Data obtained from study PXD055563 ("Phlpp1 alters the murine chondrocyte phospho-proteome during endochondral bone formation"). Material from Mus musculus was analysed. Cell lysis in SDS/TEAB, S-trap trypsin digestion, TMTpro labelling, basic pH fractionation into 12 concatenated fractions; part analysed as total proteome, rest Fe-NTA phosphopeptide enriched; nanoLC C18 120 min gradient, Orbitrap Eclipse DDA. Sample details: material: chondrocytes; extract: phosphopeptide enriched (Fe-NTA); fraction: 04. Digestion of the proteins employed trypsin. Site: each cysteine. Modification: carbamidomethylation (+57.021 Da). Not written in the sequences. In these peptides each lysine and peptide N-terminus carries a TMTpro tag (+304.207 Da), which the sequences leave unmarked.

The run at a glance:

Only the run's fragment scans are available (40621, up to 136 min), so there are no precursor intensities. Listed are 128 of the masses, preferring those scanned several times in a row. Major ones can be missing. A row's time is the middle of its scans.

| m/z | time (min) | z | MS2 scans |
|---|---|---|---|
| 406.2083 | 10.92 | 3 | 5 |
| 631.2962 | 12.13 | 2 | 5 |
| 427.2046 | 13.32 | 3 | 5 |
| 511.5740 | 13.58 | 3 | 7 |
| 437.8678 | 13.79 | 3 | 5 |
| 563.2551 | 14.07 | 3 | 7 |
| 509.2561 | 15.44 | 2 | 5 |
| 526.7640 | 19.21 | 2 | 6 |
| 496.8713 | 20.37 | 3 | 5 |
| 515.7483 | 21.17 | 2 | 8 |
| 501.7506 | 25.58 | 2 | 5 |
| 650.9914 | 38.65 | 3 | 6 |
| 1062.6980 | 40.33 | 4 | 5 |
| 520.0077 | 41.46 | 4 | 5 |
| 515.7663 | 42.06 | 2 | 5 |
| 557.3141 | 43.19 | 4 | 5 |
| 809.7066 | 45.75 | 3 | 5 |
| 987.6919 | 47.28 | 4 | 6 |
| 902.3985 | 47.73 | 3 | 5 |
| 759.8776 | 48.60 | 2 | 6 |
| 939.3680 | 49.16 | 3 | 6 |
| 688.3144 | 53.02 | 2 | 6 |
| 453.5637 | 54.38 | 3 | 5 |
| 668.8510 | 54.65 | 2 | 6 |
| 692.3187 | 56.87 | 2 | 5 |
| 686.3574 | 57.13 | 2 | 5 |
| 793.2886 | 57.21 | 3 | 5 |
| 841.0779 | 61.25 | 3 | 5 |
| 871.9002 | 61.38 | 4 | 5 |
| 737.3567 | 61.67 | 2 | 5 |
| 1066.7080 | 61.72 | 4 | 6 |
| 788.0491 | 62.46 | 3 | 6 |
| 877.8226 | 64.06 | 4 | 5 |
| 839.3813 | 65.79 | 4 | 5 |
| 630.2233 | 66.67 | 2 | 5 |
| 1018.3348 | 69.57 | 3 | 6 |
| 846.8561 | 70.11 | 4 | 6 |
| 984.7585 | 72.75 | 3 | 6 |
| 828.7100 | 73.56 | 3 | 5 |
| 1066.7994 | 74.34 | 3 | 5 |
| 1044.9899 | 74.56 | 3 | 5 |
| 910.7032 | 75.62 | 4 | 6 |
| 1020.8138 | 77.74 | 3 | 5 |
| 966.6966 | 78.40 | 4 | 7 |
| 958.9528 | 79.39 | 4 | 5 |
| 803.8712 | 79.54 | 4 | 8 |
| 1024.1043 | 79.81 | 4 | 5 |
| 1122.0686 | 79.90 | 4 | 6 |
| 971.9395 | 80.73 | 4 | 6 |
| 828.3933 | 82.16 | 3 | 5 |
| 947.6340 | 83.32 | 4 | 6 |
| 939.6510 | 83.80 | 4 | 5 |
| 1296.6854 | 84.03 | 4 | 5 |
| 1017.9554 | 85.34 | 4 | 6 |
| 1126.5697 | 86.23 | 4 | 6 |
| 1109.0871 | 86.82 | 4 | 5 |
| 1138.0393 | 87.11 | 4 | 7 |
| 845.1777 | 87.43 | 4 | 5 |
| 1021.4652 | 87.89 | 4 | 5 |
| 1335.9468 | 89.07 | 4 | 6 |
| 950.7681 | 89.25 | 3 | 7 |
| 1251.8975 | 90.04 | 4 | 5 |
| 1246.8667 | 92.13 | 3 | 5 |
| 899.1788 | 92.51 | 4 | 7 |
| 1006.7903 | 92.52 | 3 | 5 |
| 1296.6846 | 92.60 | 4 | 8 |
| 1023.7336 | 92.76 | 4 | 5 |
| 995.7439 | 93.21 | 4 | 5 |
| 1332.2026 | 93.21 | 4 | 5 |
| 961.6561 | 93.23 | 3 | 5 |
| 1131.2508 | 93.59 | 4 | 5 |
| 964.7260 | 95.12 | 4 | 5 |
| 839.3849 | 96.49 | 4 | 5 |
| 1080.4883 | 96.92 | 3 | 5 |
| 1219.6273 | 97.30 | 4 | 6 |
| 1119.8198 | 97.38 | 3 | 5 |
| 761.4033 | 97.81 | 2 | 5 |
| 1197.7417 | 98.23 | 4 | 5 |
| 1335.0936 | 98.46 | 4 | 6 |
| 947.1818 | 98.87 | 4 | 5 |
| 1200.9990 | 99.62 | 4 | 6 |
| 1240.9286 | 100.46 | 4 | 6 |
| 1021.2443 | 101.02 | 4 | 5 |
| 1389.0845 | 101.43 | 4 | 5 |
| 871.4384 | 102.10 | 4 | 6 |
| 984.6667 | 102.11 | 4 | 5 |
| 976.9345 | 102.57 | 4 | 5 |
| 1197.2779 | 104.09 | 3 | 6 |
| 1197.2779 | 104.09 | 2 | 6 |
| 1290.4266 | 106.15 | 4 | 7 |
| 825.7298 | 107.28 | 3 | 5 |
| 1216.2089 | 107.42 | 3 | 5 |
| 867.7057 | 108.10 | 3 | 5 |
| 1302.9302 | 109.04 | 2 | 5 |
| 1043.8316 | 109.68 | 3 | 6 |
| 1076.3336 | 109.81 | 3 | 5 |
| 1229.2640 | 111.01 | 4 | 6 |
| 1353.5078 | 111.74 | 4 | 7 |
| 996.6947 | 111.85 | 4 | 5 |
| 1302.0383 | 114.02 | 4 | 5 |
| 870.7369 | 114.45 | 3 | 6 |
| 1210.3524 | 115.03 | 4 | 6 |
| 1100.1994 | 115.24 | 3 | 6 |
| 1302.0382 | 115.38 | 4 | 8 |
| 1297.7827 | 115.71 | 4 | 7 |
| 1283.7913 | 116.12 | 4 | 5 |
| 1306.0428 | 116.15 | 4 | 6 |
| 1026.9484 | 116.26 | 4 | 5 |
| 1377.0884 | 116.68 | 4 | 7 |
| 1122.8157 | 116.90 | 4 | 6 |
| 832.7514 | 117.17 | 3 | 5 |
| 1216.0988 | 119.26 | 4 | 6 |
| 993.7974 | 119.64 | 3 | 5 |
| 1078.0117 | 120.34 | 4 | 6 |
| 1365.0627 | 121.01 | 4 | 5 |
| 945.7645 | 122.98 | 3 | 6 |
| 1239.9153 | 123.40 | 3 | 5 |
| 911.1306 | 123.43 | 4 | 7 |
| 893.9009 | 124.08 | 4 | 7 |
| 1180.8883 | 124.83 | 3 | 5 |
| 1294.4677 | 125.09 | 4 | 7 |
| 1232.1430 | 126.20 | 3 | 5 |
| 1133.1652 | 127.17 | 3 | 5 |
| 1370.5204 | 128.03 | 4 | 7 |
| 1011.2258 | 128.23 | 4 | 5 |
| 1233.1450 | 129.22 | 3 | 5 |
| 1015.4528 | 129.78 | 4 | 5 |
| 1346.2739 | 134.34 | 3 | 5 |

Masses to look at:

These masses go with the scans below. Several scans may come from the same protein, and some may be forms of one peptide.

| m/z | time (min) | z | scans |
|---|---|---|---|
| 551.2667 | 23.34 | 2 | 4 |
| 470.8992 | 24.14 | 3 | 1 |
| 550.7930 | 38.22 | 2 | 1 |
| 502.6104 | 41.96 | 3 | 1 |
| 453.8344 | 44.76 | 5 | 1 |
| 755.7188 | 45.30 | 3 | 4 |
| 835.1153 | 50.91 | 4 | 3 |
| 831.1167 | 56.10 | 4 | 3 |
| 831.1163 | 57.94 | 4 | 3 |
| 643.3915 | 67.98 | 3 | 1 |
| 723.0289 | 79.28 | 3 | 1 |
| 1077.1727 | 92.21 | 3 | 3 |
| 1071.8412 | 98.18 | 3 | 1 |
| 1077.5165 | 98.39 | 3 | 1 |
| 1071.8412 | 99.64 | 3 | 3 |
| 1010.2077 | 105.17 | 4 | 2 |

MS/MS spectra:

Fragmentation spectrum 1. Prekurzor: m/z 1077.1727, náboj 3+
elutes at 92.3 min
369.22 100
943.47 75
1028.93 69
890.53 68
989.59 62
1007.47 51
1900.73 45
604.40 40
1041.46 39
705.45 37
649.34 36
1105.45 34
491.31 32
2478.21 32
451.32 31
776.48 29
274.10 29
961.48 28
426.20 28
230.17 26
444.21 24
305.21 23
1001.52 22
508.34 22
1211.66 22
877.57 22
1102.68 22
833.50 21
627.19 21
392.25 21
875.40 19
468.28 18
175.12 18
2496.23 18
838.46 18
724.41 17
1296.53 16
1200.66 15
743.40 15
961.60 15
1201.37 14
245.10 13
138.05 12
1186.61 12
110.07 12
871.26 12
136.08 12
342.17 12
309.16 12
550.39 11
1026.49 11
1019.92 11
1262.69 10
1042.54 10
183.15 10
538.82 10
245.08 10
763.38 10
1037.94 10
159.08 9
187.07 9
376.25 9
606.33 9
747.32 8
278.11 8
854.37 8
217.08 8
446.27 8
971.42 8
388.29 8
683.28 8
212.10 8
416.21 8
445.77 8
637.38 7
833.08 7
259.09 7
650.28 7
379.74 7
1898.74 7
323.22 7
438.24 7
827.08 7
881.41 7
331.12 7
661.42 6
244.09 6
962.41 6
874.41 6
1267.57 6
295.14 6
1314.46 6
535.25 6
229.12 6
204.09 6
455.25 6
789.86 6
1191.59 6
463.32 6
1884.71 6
Annotation:
* 175.12 = y1 +R
* 369.22 = y3 +PP
* 747.32 = y6 +PNS[Phospho]
* 1105.45 = y9 +PM[Oxidation]N
* 392.25 = b1 +S
* 491.31 = b2 +V
* 604.40 = b3 +L
* 705.45 = b4 +T
* 776.48 = b5 +A
* 833.50 = b6 +G
* 890.53 = b7 +G
* 989.59 = b8 +V
* 1262.69 = b11 +SGE
* 438.24 = y4-H3PO4
* 649.34 = y6-H3PO4
* 763.38 = y7-H3PO4
* 1007.47 = y9-H3PO4
* 1041.46 = y9-CH4SO
* 463.32 = a2
* 961.60 = a8
* 274.10 = internal SGE
* 136.08 = immonium Y
* 305.21 = whole tag
Candidate: SVLTAGGVSGEELDENYVPM[Oxidation]NPNS[Phospho]PPR
How sure: 99%
Competing matches: none

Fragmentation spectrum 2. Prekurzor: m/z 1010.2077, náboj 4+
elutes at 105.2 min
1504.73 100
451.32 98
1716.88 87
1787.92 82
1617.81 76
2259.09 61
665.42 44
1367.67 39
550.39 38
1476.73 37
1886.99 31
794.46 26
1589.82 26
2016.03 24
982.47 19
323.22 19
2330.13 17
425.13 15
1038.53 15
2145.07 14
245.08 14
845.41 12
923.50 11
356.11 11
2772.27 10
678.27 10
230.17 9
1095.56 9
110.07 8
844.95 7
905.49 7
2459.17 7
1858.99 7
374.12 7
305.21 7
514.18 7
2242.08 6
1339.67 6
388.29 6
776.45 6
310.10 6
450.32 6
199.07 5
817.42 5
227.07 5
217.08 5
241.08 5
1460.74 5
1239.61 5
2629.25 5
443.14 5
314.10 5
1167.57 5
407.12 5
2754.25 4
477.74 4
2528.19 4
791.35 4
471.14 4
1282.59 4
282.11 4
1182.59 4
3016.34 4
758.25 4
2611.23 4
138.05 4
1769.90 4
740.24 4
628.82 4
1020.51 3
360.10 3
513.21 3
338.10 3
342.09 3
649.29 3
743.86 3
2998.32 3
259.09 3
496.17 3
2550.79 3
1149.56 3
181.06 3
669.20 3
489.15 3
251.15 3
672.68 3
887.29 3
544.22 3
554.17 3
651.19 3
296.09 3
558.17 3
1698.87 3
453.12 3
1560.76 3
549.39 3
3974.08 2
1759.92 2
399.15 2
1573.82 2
Annotation: nothing assigned
Candidate: none found

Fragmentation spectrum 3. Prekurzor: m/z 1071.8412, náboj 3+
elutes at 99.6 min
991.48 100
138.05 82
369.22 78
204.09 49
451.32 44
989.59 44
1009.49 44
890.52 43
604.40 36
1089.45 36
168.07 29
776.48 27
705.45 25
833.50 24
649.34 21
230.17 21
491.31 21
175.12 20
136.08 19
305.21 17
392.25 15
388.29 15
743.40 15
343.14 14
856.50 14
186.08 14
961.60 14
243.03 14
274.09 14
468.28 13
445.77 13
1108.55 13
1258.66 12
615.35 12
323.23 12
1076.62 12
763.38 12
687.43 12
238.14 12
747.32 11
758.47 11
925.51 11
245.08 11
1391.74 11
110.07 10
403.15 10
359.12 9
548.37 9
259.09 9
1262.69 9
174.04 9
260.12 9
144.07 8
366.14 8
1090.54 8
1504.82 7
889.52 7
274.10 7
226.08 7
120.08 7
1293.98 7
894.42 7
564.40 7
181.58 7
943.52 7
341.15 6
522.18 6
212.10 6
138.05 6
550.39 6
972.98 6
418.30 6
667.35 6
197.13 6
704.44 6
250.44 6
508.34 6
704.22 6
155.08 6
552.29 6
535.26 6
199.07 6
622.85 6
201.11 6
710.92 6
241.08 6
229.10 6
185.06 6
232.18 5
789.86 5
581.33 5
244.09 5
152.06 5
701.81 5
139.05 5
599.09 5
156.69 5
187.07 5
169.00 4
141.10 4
Against scan 1, this peptide measures about 15.99 Da lighter. Recurring here: scan 1's b5, b6, b7, b8, b11, y1, y3 and y6. Moved by the same mass: that scan's y9 to 1089.45.
Annotation:
* 175.12 = y1 +R
* 369.22 = y3 +PP
* 747.32 = y6 +PNS[Phospho]
* 1089.45 = y9 +PMN
* 392.25 = b1 +S
* 491.31 = b2 +V
* 604.40 = b3 +L
* 705.45 = b4 +T
* 776.48 = b5 +A
* 833.50 = b6 +G
* 890.52 = b7 +G
* 989.59 = b8 +V
* 1076.62 = b9 +S
* 1262.69 = b11 +GE
* 1391.74 = b12 +E
* 1504.82 = b13 +L
* 552.29 = y5-H3PO4
* 649.34 = y6-H3PO4
* 763.38 = y7-H3PO4
* 894.42 = y8-H3PO4
* 991.48 = y9-H3PO4
* 1090.54 = y10-H3PO4
* 687.43 = b4-H2O
* 758.47 = b5-H2O
* 961.60 = a8
* 187.07 = internal GE
* 197.13 = internal VP
* 201.11 = internal PM-CO
* 212.10 = internal NP
* 226.08 = internal EN-H2O
* 229.10 = internal PM
* 241.08 = internal EE-H2O
* 244.09 = internal EN
* 245.08 = internal DE
* 259.09 = internal EE
* 274.10 = internal SGE
* 343.14 = internal PMN
* 359.12 = internal DEN
* 403.15 = internal SGEE
* 522.18 = internal DENY
* 136.08 = immonium Y
* 305.21 = whole tag
Candidate: SVLTAGGVSGEELDENYVPMNPNS[Phospho]PPR
How sure: 99%
Competing matches: none

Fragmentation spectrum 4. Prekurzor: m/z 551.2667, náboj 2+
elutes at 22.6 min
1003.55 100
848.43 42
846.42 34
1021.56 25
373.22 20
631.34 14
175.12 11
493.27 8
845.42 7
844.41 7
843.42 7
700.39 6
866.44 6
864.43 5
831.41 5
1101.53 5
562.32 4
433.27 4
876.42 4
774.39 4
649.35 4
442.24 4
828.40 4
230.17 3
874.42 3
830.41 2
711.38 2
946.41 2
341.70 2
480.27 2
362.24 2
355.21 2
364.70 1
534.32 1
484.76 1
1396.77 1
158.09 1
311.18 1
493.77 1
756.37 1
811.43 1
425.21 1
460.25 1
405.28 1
Annotation:
* 175.12 = y1 +R
* 373.22 = y3 +PT
* 362.24 = b1 +G
* 433.27 = b2 +A
* 562.32 = b3 +E
* 158.09 = y1-NH3
* 355.21 = y3-H2O
* 442.24 = y4-H3PO4
* 631.34 = b4-H3PO4
* 405.28 = a2
* 534.32 = a3
* 1101.53 = precursor
Candidate: GAES[Phospho]PTR
How sure: 99%
Competing matches: none

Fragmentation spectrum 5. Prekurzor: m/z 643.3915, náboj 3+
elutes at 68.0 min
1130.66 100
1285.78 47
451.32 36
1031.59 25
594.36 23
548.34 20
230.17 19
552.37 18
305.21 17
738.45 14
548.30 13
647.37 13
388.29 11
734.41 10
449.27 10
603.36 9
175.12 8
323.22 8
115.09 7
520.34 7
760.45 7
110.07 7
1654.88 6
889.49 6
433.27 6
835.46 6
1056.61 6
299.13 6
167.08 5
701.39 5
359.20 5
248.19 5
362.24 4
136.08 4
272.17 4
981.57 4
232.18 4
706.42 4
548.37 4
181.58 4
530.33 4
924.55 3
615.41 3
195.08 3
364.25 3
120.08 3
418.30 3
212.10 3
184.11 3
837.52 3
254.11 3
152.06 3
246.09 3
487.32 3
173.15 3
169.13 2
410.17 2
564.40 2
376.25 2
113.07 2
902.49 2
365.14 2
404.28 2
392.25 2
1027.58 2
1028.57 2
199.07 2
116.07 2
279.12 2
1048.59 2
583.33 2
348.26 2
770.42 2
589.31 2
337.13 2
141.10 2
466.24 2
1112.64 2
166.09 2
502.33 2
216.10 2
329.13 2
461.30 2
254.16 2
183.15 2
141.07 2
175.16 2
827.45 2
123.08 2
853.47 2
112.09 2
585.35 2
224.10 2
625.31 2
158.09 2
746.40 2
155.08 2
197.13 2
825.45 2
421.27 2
Annotation: nothing assigned
Candidate: not identified

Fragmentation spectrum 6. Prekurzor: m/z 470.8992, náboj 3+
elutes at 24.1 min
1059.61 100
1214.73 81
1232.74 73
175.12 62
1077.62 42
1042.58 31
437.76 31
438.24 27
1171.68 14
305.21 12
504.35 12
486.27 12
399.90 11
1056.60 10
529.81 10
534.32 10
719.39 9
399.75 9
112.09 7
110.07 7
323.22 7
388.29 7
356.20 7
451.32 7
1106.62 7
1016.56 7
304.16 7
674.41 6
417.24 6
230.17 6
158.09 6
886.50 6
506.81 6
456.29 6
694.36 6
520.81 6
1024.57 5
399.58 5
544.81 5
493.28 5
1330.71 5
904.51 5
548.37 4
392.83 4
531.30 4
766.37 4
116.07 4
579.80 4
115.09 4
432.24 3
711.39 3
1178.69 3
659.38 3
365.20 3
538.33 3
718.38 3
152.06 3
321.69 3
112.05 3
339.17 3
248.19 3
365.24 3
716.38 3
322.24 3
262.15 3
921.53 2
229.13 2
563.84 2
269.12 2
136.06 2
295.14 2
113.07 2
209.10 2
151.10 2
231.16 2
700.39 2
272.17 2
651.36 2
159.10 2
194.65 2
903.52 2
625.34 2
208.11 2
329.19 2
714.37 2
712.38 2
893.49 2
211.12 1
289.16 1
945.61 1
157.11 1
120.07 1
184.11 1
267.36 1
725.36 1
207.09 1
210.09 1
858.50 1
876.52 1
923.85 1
Annotation: nothing assigned
Candidate: no peptide assigned

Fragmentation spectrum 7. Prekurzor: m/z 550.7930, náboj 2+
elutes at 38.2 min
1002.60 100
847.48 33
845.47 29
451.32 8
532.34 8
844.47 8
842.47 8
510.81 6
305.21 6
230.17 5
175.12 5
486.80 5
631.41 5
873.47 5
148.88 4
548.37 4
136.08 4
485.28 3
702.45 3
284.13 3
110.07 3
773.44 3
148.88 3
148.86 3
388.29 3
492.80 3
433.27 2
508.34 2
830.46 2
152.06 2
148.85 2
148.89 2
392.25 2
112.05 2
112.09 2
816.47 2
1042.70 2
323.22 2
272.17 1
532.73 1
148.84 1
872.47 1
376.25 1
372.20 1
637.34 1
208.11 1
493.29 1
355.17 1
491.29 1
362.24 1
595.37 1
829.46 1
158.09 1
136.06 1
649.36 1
Annotation:
* 175.12 = y1 +R
* 362.24 = b1 +G
* 433.27 = b2 +A
* 532.34 = b3 +V
* 631.41 = b4 +V
* 702.45 = b5 +A
* 158.09 = y1-NH3
* 372.20 = y4-H3PO4
* 112.09 = immonium R-NH3
* 305.21 = whole tag
Candidate: GAVVAGS[Phospho]R
How sure: 90%
Competing matches: none

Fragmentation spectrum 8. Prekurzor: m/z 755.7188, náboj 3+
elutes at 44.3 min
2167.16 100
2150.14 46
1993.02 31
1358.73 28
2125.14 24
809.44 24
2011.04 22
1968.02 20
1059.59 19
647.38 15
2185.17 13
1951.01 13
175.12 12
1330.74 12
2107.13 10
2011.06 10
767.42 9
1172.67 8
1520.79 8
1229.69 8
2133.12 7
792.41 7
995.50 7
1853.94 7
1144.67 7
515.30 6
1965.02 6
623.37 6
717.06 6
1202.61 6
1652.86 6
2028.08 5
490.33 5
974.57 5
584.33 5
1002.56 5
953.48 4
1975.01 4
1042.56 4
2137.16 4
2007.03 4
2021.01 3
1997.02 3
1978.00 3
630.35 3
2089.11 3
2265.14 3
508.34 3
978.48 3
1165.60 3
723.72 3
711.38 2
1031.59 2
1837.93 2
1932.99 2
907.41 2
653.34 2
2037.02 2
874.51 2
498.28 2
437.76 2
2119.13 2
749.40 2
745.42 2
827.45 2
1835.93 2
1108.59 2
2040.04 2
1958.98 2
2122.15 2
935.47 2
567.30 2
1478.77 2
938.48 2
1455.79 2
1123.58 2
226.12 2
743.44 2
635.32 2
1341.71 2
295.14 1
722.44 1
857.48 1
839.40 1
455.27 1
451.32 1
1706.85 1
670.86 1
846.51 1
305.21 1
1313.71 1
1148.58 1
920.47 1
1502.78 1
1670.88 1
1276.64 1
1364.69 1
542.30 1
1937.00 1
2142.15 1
Annotation:
* 175.12 = y1 +R
* 515.30 = y4 +PSR
* 907.41 = y7 +PQS[Phospho]
* 647.38 = b3 +RAD
* 874.51 = b5 +LN
* 437.76 = b5++
* 1002.56 = b6 +Q
* 1059.59 = b7 +G
* 1172.67 = b8 +I
* 1229.69 = b9 +G
* 1358.73 = b10 +E
* 1455.79 = b11 +P
* 498.28 = y4-NH3
* 584.33 = y5-H3PO4
* 809.44 = y7-H3PO4
* 938.48 = y8-H3PO4
* 995.50 = y9-H3PO4
* 1108.59 = y10-H3PO4
* 1165.60 = y11-H3PO4
* 1520.79 = y14-H3PO4
* 1706.85 = y16-H3PO4
* 630.35 = b3-NH3
* 743.44 = b4-NH3
* 857.48 = b5-NH3
* 1042.56 = b7-NH3
* 1341.71 = b10-NH3
* 670.86 = b10-H2O++
* 1652.86 = b13-H3PO4
* 846.51 = a5
* 974.57 = a6
* 1031.59 = a7
* 1144.67 = a8
* 1330.74 = a10
* 2265.14 = precursor
* 305.21 = whole tag
Candidate: RADLNQGIGEPQS[Phospho]PSRR
How sure: 98%
Competing matches: none

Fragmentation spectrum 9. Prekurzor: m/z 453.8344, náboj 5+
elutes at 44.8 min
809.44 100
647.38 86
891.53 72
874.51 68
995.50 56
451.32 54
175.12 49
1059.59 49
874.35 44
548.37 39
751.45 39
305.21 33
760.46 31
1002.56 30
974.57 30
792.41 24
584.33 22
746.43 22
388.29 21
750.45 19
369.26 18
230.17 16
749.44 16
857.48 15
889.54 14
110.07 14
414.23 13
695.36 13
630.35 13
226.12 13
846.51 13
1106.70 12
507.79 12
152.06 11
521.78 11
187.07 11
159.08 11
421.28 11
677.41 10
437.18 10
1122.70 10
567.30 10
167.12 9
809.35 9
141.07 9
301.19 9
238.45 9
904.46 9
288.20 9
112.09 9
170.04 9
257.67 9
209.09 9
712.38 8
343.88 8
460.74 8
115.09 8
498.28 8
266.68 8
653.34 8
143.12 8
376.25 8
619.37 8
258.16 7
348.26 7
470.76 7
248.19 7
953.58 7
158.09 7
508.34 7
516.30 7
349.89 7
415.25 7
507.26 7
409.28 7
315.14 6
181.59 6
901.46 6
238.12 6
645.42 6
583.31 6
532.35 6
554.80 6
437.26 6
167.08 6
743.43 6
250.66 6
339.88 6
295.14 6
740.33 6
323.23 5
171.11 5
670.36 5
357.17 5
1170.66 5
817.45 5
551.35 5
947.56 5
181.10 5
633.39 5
Same neutral mass as scan 8, in a different charge state. Shared peaks include that scan's b3, b5, b6, b7 and y1.
Annotation:
* 175.12 = y1 +R
* 258.16 = y4++ +PSR
* 532.35 = b2 +RA
* 266.68 = b2++
* 647.38 = b3 +D
* 760.46 = b4 +L
* 874.51 = b5 +N
* 1002.56 = b6 +Q
* 1059.59 = b7 +G
* 158.09 = y1-NH3
* 498.28 = y4-NH3
* 584.33 = y5-H3PO4
* 712.38 = y6-H3PO4
* 809.44 = y7-H3PO4
* 995.50 = y9-H3PO4
* 554.80 = y10-H3PO4++
* 583.31 = y11-H3PO4++
* 630.35 = b3-NH3
* 743.43 = b4-NH3
* 857.48 = b5-NH3
* 521.78 = b7-NH3++
* 846.51 = a5
* 974.57 = a6
* 112.09 = immonium R-NH3
* 305.21 = whole tag
Candidate: RADLNQGIGEPQS[Phospho]PSRR
How sure: 95%
Competing matches: none

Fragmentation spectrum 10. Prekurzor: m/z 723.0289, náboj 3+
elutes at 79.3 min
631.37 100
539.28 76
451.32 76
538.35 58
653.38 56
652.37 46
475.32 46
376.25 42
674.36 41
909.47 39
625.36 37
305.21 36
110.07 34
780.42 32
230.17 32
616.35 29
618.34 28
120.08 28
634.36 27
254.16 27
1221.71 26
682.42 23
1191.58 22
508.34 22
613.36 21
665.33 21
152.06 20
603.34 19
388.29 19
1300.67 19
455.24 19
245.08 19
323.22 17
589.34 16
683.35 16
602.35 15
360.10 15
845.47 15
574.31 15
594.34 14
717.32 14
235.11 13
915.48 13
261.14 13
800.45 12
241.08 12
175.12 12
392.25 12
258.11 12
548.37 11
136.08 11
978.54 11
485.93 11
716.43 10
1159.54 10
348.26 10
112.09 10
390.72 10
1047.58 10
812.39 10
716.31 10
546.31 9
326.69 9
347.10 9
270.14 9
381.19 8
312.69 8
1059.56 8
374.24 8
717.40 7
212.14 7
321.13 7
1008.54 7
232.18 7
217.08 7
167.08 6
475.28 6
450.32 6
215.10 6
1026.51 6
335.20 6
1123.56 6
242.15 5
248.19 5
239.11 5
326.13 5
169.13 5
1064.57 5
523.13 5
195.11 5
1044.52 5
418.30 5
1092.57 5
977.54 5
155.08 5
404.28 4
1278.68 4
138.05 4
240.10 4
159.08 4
Annotation:
* 451.32 = y1 +K
* 538.35 = y2 +S
* 653.38 = y3 +D
* 800.45 = y4 +F
* 915.48 = y5 +D
* 1044.52 = y6 +E
* 1159.54 = y7 +D
* 392.25 = b1 +S
* 539.28 = b2 +M[Oxidation]
* 652.37 = b3 +I
* 780.42 = b4 +Q
* 909.47 = b5 +E
* 1008.54 = b6 +V
* 1123.56 = b7 +D
* 1026.51 = y6-H2O
* 475.28 = b2-CH4SO
* 716.43 = b4-CH4SO
* 845.47 = b5-CH4SO
* 1059.56 = b7-CH4SO
* 360.10 = internal DED
* 120.08 = immonium F
* 305.21 = whole tag
Candidate: SM[Oxidation]IQEVDEDFDSK
How sure: 99%
Competing matches: none

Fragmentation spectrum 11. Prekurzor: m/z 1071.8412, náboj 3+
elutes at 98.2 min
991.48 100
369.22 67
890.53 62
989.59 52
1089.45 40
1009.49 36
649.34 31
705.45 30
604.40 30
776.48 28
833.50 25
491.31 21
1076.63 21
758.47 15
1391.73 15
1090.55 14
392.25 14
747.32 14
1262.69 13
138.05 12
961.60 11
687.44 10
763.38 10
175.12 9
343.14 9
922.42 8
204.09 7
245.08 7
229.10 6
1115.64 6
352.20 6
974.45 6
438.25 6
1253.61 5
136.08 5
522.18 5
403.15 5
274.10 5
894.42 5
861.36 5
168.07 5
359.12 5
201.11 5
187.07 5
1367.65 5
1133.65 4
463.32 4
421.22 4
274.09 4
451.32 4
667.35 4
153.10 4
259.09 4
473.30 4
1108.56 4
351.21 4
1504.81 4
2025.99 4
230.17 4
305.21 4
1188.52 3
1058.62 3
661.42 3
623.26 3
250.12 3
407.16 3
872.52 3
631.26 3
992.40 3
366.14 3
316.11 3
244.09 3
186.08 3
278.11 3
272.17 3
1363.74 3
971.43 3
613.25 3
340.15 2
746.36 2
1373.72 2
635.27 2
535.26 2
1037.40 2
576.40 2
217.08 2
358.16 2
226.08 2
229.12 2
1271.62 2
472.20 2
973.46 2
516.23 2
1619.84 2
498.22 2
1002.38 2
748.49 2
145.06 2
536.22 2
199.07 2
Same precursor as scan 3. Shared peaks include that scan's b9, b11, b12, b13, y1, y3, y6 and y9.
Annotation:
* 175.12 = y1 +R
* 272.17 = y2 +P
* 369.22 = y3 +P
* 536.22 = y4 +S[Phospho]
* 747.32 = y6 +PN
* 861.36 = y7 +N
* 992.40 = y8 +M
* 1089.45 = y9 +P
* 1188.52 = y10 +V
* 392.25 = b1 +S
* 491.31 = b2 +V
* 604.40 = b3 +L
* 705.45 = b4 +T
* 776.48 = b5 +A
* 833.50 = b6 +G
* 890.53 = b7 +G
* 989.59 = b8 +V
* 1076.63 = b9 +S
* 1133.65 = b10 +G
* 1262.69 = b11 +E
* 1391.73 = b12 +E
* 1504.81 = b13 +L
* 1619.84 = b14 +D
* 2025.99 = b17 +ENY
* 351.21 = y3-H2O
* 352.20 = y3-NH3
* 438.25 = y4-H3PO4
* 649.34 = y6-H3PO4
* 763.38 = y7-H3PO4
* 894.42 = y8-H3PO4
* 991.48 = y9-H3PO4
* 1090.55 = y10-H3PO4
* 1253.61 = y11-H3PO4
* 1367.65 = y12-H3PO4
* 473.30 = b2-H2O
* 687.44 = b4-H2O
* 758.47 = b5-H2O
* 872.52 = b7-H2O
* 1058.62 = b9-H2O
* 1115.64 = b10-H2O
* 1373.72 = b12-H2O
* 463.32 = a2
* 576.40 = a3
* 748.49 = a5
* 961.60 = a8
* 1363.74 = a12
* 145.06 = internal SG
* 187.07 = internal GE
* 201.11 = internal PM-CO
* 217.08 = internal DE-CO
* 226.08 = internal EN-H2O
* 229.10 = internal PM
* 229.12 = internal LD
* 244.09 = internal EN
* 245.08 = internal DE
* 250.12 = internal NY-CO
* 259.09 = internal EE
* 274.10 = internal SGE
* 278.11 = internal NY
* 316.11 = internal GEE
* 340.15 = internal ELD-H2O
* 343.14 = internal PMN
* 358.16 = internal ELD
* 359.12 = internal DEN
* 403.15 = internal SGEE
* 407.16 = internal ENY
* 472.20 = internal LDEN
* 522.18 = internal DENY
* 136.08 = immonium Y
* 305.21 = whole tag
Candidate: SVLTAGGVSGEELDENYVPMNPNS[Phospho]PPR
How sure: 99%
Competing matches: none

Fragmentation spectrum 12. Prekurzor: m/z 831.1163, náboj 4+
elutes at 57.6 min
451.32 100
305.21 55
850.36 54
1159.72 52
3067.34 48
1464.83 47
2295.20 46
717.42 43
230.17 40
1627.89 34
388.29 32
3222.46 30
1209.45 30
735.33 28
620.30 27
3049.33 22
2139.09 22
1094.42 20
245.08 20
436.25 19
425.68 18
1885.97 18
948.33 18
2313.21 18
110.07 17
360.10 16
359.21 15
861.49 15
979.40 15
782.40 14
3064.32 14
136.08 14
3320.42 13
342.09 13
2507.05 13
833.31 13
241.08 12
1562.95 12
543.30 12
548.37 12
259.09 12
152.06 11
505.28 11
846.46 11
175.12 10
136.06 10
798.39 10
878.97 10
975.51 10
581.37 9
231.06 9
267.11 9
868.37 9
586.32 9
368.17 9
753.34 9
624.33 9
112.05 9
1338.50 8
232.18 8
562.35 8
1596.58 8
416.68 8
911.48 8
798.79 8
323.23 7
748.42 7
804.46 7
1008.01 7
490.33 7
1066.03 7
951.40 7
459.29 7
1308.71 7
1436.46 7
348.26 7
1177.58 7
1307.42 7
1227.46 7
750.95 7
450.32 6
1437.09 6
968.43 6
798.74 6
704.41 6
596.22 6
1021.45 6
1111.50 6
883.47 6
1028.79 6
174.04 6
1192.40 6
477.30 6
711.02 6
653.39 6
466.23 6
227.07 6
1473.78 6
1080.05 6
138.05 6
Annotation:
* 451.32 = y1 +K
* 717.42 = y3 +HE
* 359.21 = y3++
* 846.46 = y4 +E
* 975.51 = y5 +E
* 704.41 = y6++ +K
* 1464.83 = y7 +G
* 1627.89 = y8 +Y
* 543.30 = y8+++
* 878.97 = y9++ +E
* 586.32 = y9+++
* 1885.97 = y10 +E
* 1008.01 = y11++ +E
* 436.25 = b1 +M
* 833.31 = b4 +S[Phospho]DD
* 948.33 = b5 +D
* 1192.40 = b7 +ED
* 1307.42 = b8 +D
* 1436.46 = b9 +E
* 562.35 = y2-H2O
* 505.28 = b2-H3PO4
* 620.30 = b3-H3PO4
* 735.33 = b4-H3PO4
* 850.36 = b5-H3PO4
* 979.40 = b6-H3PO4
* 1094.42 = b7-H3PO4
* 1209.45 = b8-H3PO4
* 1338.50 = b9-H3PO4
* 1596.58 = b11-H3PO4
* 2507.05 = b16-H3PO4
* 227.07 = internal DE-H2O
* 231.06 = internal DD
* 241.08 = internal EE-H2O
* 245.08 = internal DE
* 259.09 = internal EE
* 267.11 = internal EH
* 342.09 = internal DDE-H2O
* 360.10 = internal DDE
* 490.33 = internal GK
* 653.39 = internal YGK
* 748.42 = internal GKEE
* 110.07 = immonium H
* 136.08 = immonium Y
* 305.21 = whole tag
Candidate: MS[Phospho]DDDEDDEEEYGKEEHEK
How sure: 99%
Competing matches: none

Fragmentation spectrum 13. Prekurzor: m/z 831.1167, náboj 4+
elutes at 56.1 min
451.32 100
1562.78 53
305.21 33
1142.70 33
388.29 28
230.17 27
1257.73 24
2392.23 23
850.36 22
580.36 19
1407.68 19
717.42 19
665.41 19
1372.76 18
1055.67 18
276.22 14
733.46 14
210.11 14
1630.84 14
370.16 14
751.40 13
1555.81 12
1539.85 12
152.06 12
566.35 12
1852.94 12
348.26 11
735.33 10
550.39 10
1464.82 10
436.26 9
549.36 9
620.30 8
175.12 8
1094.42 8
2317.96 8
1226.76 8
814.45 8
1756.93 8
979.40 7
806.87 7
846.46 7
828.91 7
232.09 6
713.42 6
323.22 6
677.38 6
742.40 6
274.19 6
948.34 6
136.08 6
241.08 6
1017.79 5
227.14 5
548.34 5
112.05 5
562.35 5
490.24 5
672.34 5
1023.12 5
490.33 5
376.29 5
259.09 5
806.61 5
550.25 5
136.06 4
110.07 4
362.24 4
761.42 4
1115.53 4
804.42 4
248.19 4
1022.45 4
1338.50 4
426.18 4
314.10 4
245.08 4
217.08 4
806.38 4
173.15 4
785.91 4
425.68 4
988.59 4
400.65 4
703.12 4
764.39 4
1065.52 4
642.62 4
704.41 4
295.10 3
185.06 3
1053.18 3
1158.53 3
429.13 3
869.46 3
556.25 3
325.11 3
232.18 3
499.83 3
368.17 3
The same precursor as scan 12, but 2 min earlier. Shared peaks include scan 12's b1, b5, y1, y3, y4, y6++ and y7.
Annotation:
* 451.32 = y1 +K
* 580.36 = y2 +E
* 717.42 = y3 +H
* 846.46 = y4 +E
* 704.41 = y6++ +KE
* 1464.82 = y7 +G
* 814.45 = y8++ +Y
* 1756.93 = y9 +E
* 672.34 = y11+++ +EE
* 1065.52 = y12++ +D
* 436.26 = b1 +M
* 948.34 = b5
* 562.35 = y2-H2O
* 620.30 = b3-H3PO4
* 735.33 = b4-H3PO4
* 850.36 = b5-H3PO4
* 979.40 = b6-H3PO4
* 1094.42 = b7-H3PO4
* 1338.50 = b9-H3PO4
* 806.61 = precursor-H3PO4++++
* 110.07 = immonium H
* 136.08 = immonium Y
* 305.21 = whole tag
* 806.87 = precursor-H3PO4++++ iso1
Candidate: MS[Phospho]DDDEDDEEEYGKEEHEK
How sure: 99%
Competing matches: none

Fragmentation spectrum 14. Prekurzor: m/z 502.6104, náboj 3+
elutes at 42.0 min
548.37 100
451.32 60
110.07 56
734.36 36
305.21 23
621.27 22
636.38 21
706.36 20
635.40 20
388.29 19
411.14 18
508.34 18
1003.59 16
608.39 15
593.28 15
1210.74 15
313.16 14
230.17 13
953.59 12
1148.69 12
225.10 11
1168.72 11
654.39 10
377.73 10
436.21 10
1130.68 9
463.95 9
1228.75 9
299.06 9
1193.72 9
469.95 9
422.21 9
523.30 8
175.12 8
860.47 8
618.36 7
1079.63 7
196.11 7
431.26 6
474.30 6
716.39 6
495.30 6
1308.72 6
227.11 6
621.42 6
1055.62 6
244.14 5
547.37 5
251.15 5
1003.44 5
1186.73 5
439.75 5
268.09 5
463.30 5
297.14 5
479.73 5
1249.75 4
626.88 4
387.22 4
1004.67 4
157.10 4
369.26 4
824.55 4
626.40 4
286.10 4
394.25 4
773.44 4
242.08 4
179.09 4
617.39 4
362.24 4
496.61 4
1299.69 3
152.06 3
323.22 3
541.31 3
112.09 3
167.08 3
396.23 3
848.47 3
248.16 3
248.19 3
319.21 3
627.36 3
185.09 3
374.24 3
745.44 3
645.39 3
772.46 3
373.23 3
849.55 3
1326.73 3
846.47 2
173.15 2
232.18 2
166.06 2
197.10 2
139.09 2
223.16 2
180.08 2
Annotation: nothing assigned
Candidate: no confident match

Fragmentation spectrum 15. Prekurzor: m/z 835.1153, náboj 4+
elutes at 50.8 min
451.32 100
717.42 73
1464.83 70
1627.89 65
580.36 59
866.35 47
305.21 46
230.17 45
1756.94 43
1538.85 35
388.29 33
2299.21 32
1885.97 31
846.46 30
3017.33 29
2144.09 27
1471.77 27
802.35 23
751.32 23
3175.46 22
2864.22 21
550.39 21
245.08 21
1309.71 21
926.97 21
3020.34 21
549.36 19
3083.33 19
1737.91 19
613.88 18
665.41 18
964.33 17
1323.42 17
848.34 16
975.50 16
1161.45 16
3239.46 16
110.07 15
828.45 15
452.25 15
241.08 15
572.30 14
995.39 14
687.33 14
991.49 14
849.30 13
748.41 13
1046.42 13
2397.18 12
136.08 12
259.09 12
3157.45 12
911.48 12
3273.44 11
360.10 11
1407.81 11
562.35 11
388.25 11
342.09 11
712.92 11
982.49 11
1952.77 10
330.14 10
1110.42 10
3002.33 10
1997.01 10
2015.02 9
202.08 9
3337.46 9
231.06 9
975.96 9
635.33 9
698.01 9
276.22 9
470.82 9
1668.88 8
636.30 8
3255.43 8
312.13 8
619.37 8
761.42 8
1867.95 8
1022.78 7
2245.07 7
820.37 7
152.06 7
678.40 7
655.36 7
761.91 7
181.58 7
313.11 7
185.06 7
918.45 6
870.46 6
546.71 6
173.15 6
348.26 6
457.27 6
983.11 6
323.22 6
Relative to scan 13, this peptide measures about 15.99 Da heavier. The peaks in common include scan 13's y1, y2, y3, y4, y7 and y9. Shifted by that mass: scan 13's b1 to 452.25, b5 to 964.33.
Annotation:
* 451.32 = y1 +K
* 580.36 = y2 +E
* 717.42 = y3 +H
* 846.46 = y4 +E
* 975.50 = y5 +E
* 1407.81 = y6 +K
* 1464.83 = y7 +G
* 1627.89 = y8 +Y
* 1756.94 = y9 +E
* 1885.97 = y10 +E
* 2015.02 = y11 +E
* 2245.07 = y13 +DD
* 452.25 = b1 +M[Oxidation]
* 849.30 = b4 +S[Phospho]DD
* 964.33 = b5 +D
* 1323.42 = b8 +EDD
* 562.35 = y2-H2O
* 828.45 = y4-H2O
* 870.46 = y9-NH3++
* 1867.95 = y10-H2O
* 1997.01 = y11-H2O
* 636.30 = b3-H3PO4
* 751.32 = b4-H3PO4
* 866.35 = b5-H3PO4
* 995.39 = b6-H3PO4
* 1110.42 = b7-H3PO4
* 231.06 = internal DD
* 241.08 = internal EE-H2O
* 245.08 = internal DE
* 259.09 = internal EE
* 342.09 = internal DDE-H2O
* 360.10 = internal DDE
* 619.37 = internal GKE
* 748.41 = internal GKEE
* 110.07 = immonium H
* 136.08 = immonium Y
* 305.21 = whole tag
Candidate: M[Oxidation]S[Phospho]DDDEDDEEEYGKEEHEK
How sure: 99%
Competing matches: none

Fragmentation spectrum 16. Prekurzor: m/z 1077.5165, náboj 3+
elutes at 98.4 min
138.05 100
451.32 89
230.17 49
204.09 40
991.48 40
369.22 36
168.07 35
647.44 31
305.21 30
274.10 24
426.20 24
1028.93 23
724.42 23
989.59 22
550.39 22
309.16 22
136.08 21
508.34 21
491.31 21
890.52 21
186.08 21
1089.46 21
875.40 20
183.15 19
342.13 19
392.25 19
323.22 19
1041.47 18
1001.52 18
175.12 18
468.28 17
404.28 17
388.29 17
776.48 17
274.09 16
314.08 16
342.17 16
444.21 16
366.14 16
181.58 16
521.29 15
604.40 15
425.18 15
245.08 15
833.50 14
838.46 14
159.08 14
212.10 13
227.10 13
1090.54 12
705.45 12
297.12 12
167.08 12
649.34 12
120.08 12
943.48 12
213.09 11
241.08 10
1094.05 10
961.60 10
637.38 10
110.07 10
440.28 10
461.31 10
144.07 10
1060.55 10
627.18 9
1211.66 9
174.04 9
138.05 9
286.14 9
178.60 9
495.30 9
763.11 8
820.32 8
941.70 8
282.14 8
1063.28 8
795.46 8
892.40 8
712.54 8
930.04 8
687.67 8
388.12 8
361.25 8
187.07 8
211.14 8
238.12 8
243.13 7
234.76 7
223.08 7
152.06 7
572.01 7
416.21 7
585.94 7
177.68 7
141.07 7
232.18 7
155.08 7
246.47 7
Annotation:
* 175.12 = y1 +R
* 369.22 = y3 +PP
* 392.25 = b1 +S
* 491.31 = b2 +V
* 604.40 = b3 +L
* 705.45 = b4 +T
* 776.48 = b5 +A
* 833.50 = b6 +G
* 890.52 = b7 +G
* 989.59 = b8 +V
* 649.34 = y6-H3PO4
* 961.60 = a8
* 136.08 = immonium Y
* 305.21 = whole tag
Candidate: SVLTAGGVSGEELDENYVPM[Oxidation]NPNS[Phospho]PPR isolated at M+1
How sure: 65%
Competing matches: none

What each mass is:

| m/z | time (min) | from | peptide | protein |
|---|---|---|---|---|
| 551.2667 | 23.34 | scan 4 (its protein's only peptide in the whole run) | GAES[Phospho]PTR | Snx14 (rests on one peptide) |
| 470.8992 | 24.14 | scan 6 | unknown | - |
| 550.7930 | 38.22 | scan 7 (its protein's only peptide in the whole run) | GAVVAGS[Phospho]R | Sars1 (rests on one peptide) |
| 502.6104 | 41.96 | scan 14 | unknown | - |
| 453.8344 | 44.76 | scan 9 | RADLNQGIGEPQS[Phospho]PSRR | Efhd2 |
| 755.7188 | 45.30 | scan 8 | RADLNQGIGEPQS[Phospho]PSRR | Efhd2 |
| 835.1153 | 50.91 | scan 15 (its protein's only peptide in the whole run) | M[Oxidation]S[Phospho]DDDEDDEEEYGKEEHEK | Supt6h (rests on one peptide) |
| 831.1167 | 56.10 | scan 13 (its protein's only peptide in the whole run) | MS[Phospho]DDDEDDEEEYGKEEHEK | Supt6h (rests on one peptide) |
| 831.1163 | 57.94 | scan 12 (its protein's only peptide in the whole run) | MS[Phospho]DDDEDDEEEYGKEEHEK | Supt6h (rests on one peptide) |
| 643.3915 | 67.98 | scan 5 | unknown | - |
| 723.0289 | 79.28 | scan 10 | SM[Oxidation]IQEVDEDFDSK | Efhd2 |
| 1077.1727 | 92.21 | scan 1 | SVLTAGGVSGEELDENYVPM[Oxidation]NPNS[Phospho]PPR | Gab1 |
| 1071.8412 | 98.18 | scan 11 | SVLTAGGVSGEELDENYVPMNPNS[Phospho]PPR | Gab1 |
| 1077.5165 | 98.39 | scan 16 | SVLTAGGVSGEELDENYVPM[Oxidation]NPNS[Phospho]PPR isolated at M+1 (uncertain) | Gab1, if the peptide is right |
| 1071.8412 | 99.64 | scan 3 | SVLTAGGVSGEELDENYVPMNPNS[Phospho]PPR | Gab1 |
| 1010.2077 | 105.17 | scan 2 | unknown | - |

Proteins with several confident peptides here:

- Scans 8, 9 and 10: 2 peptides of EF-hand domain-containing protein D2 (Efhd2, Q9D8Y0). These scans cover residues 62-78 and 135-147 of its 240 residues.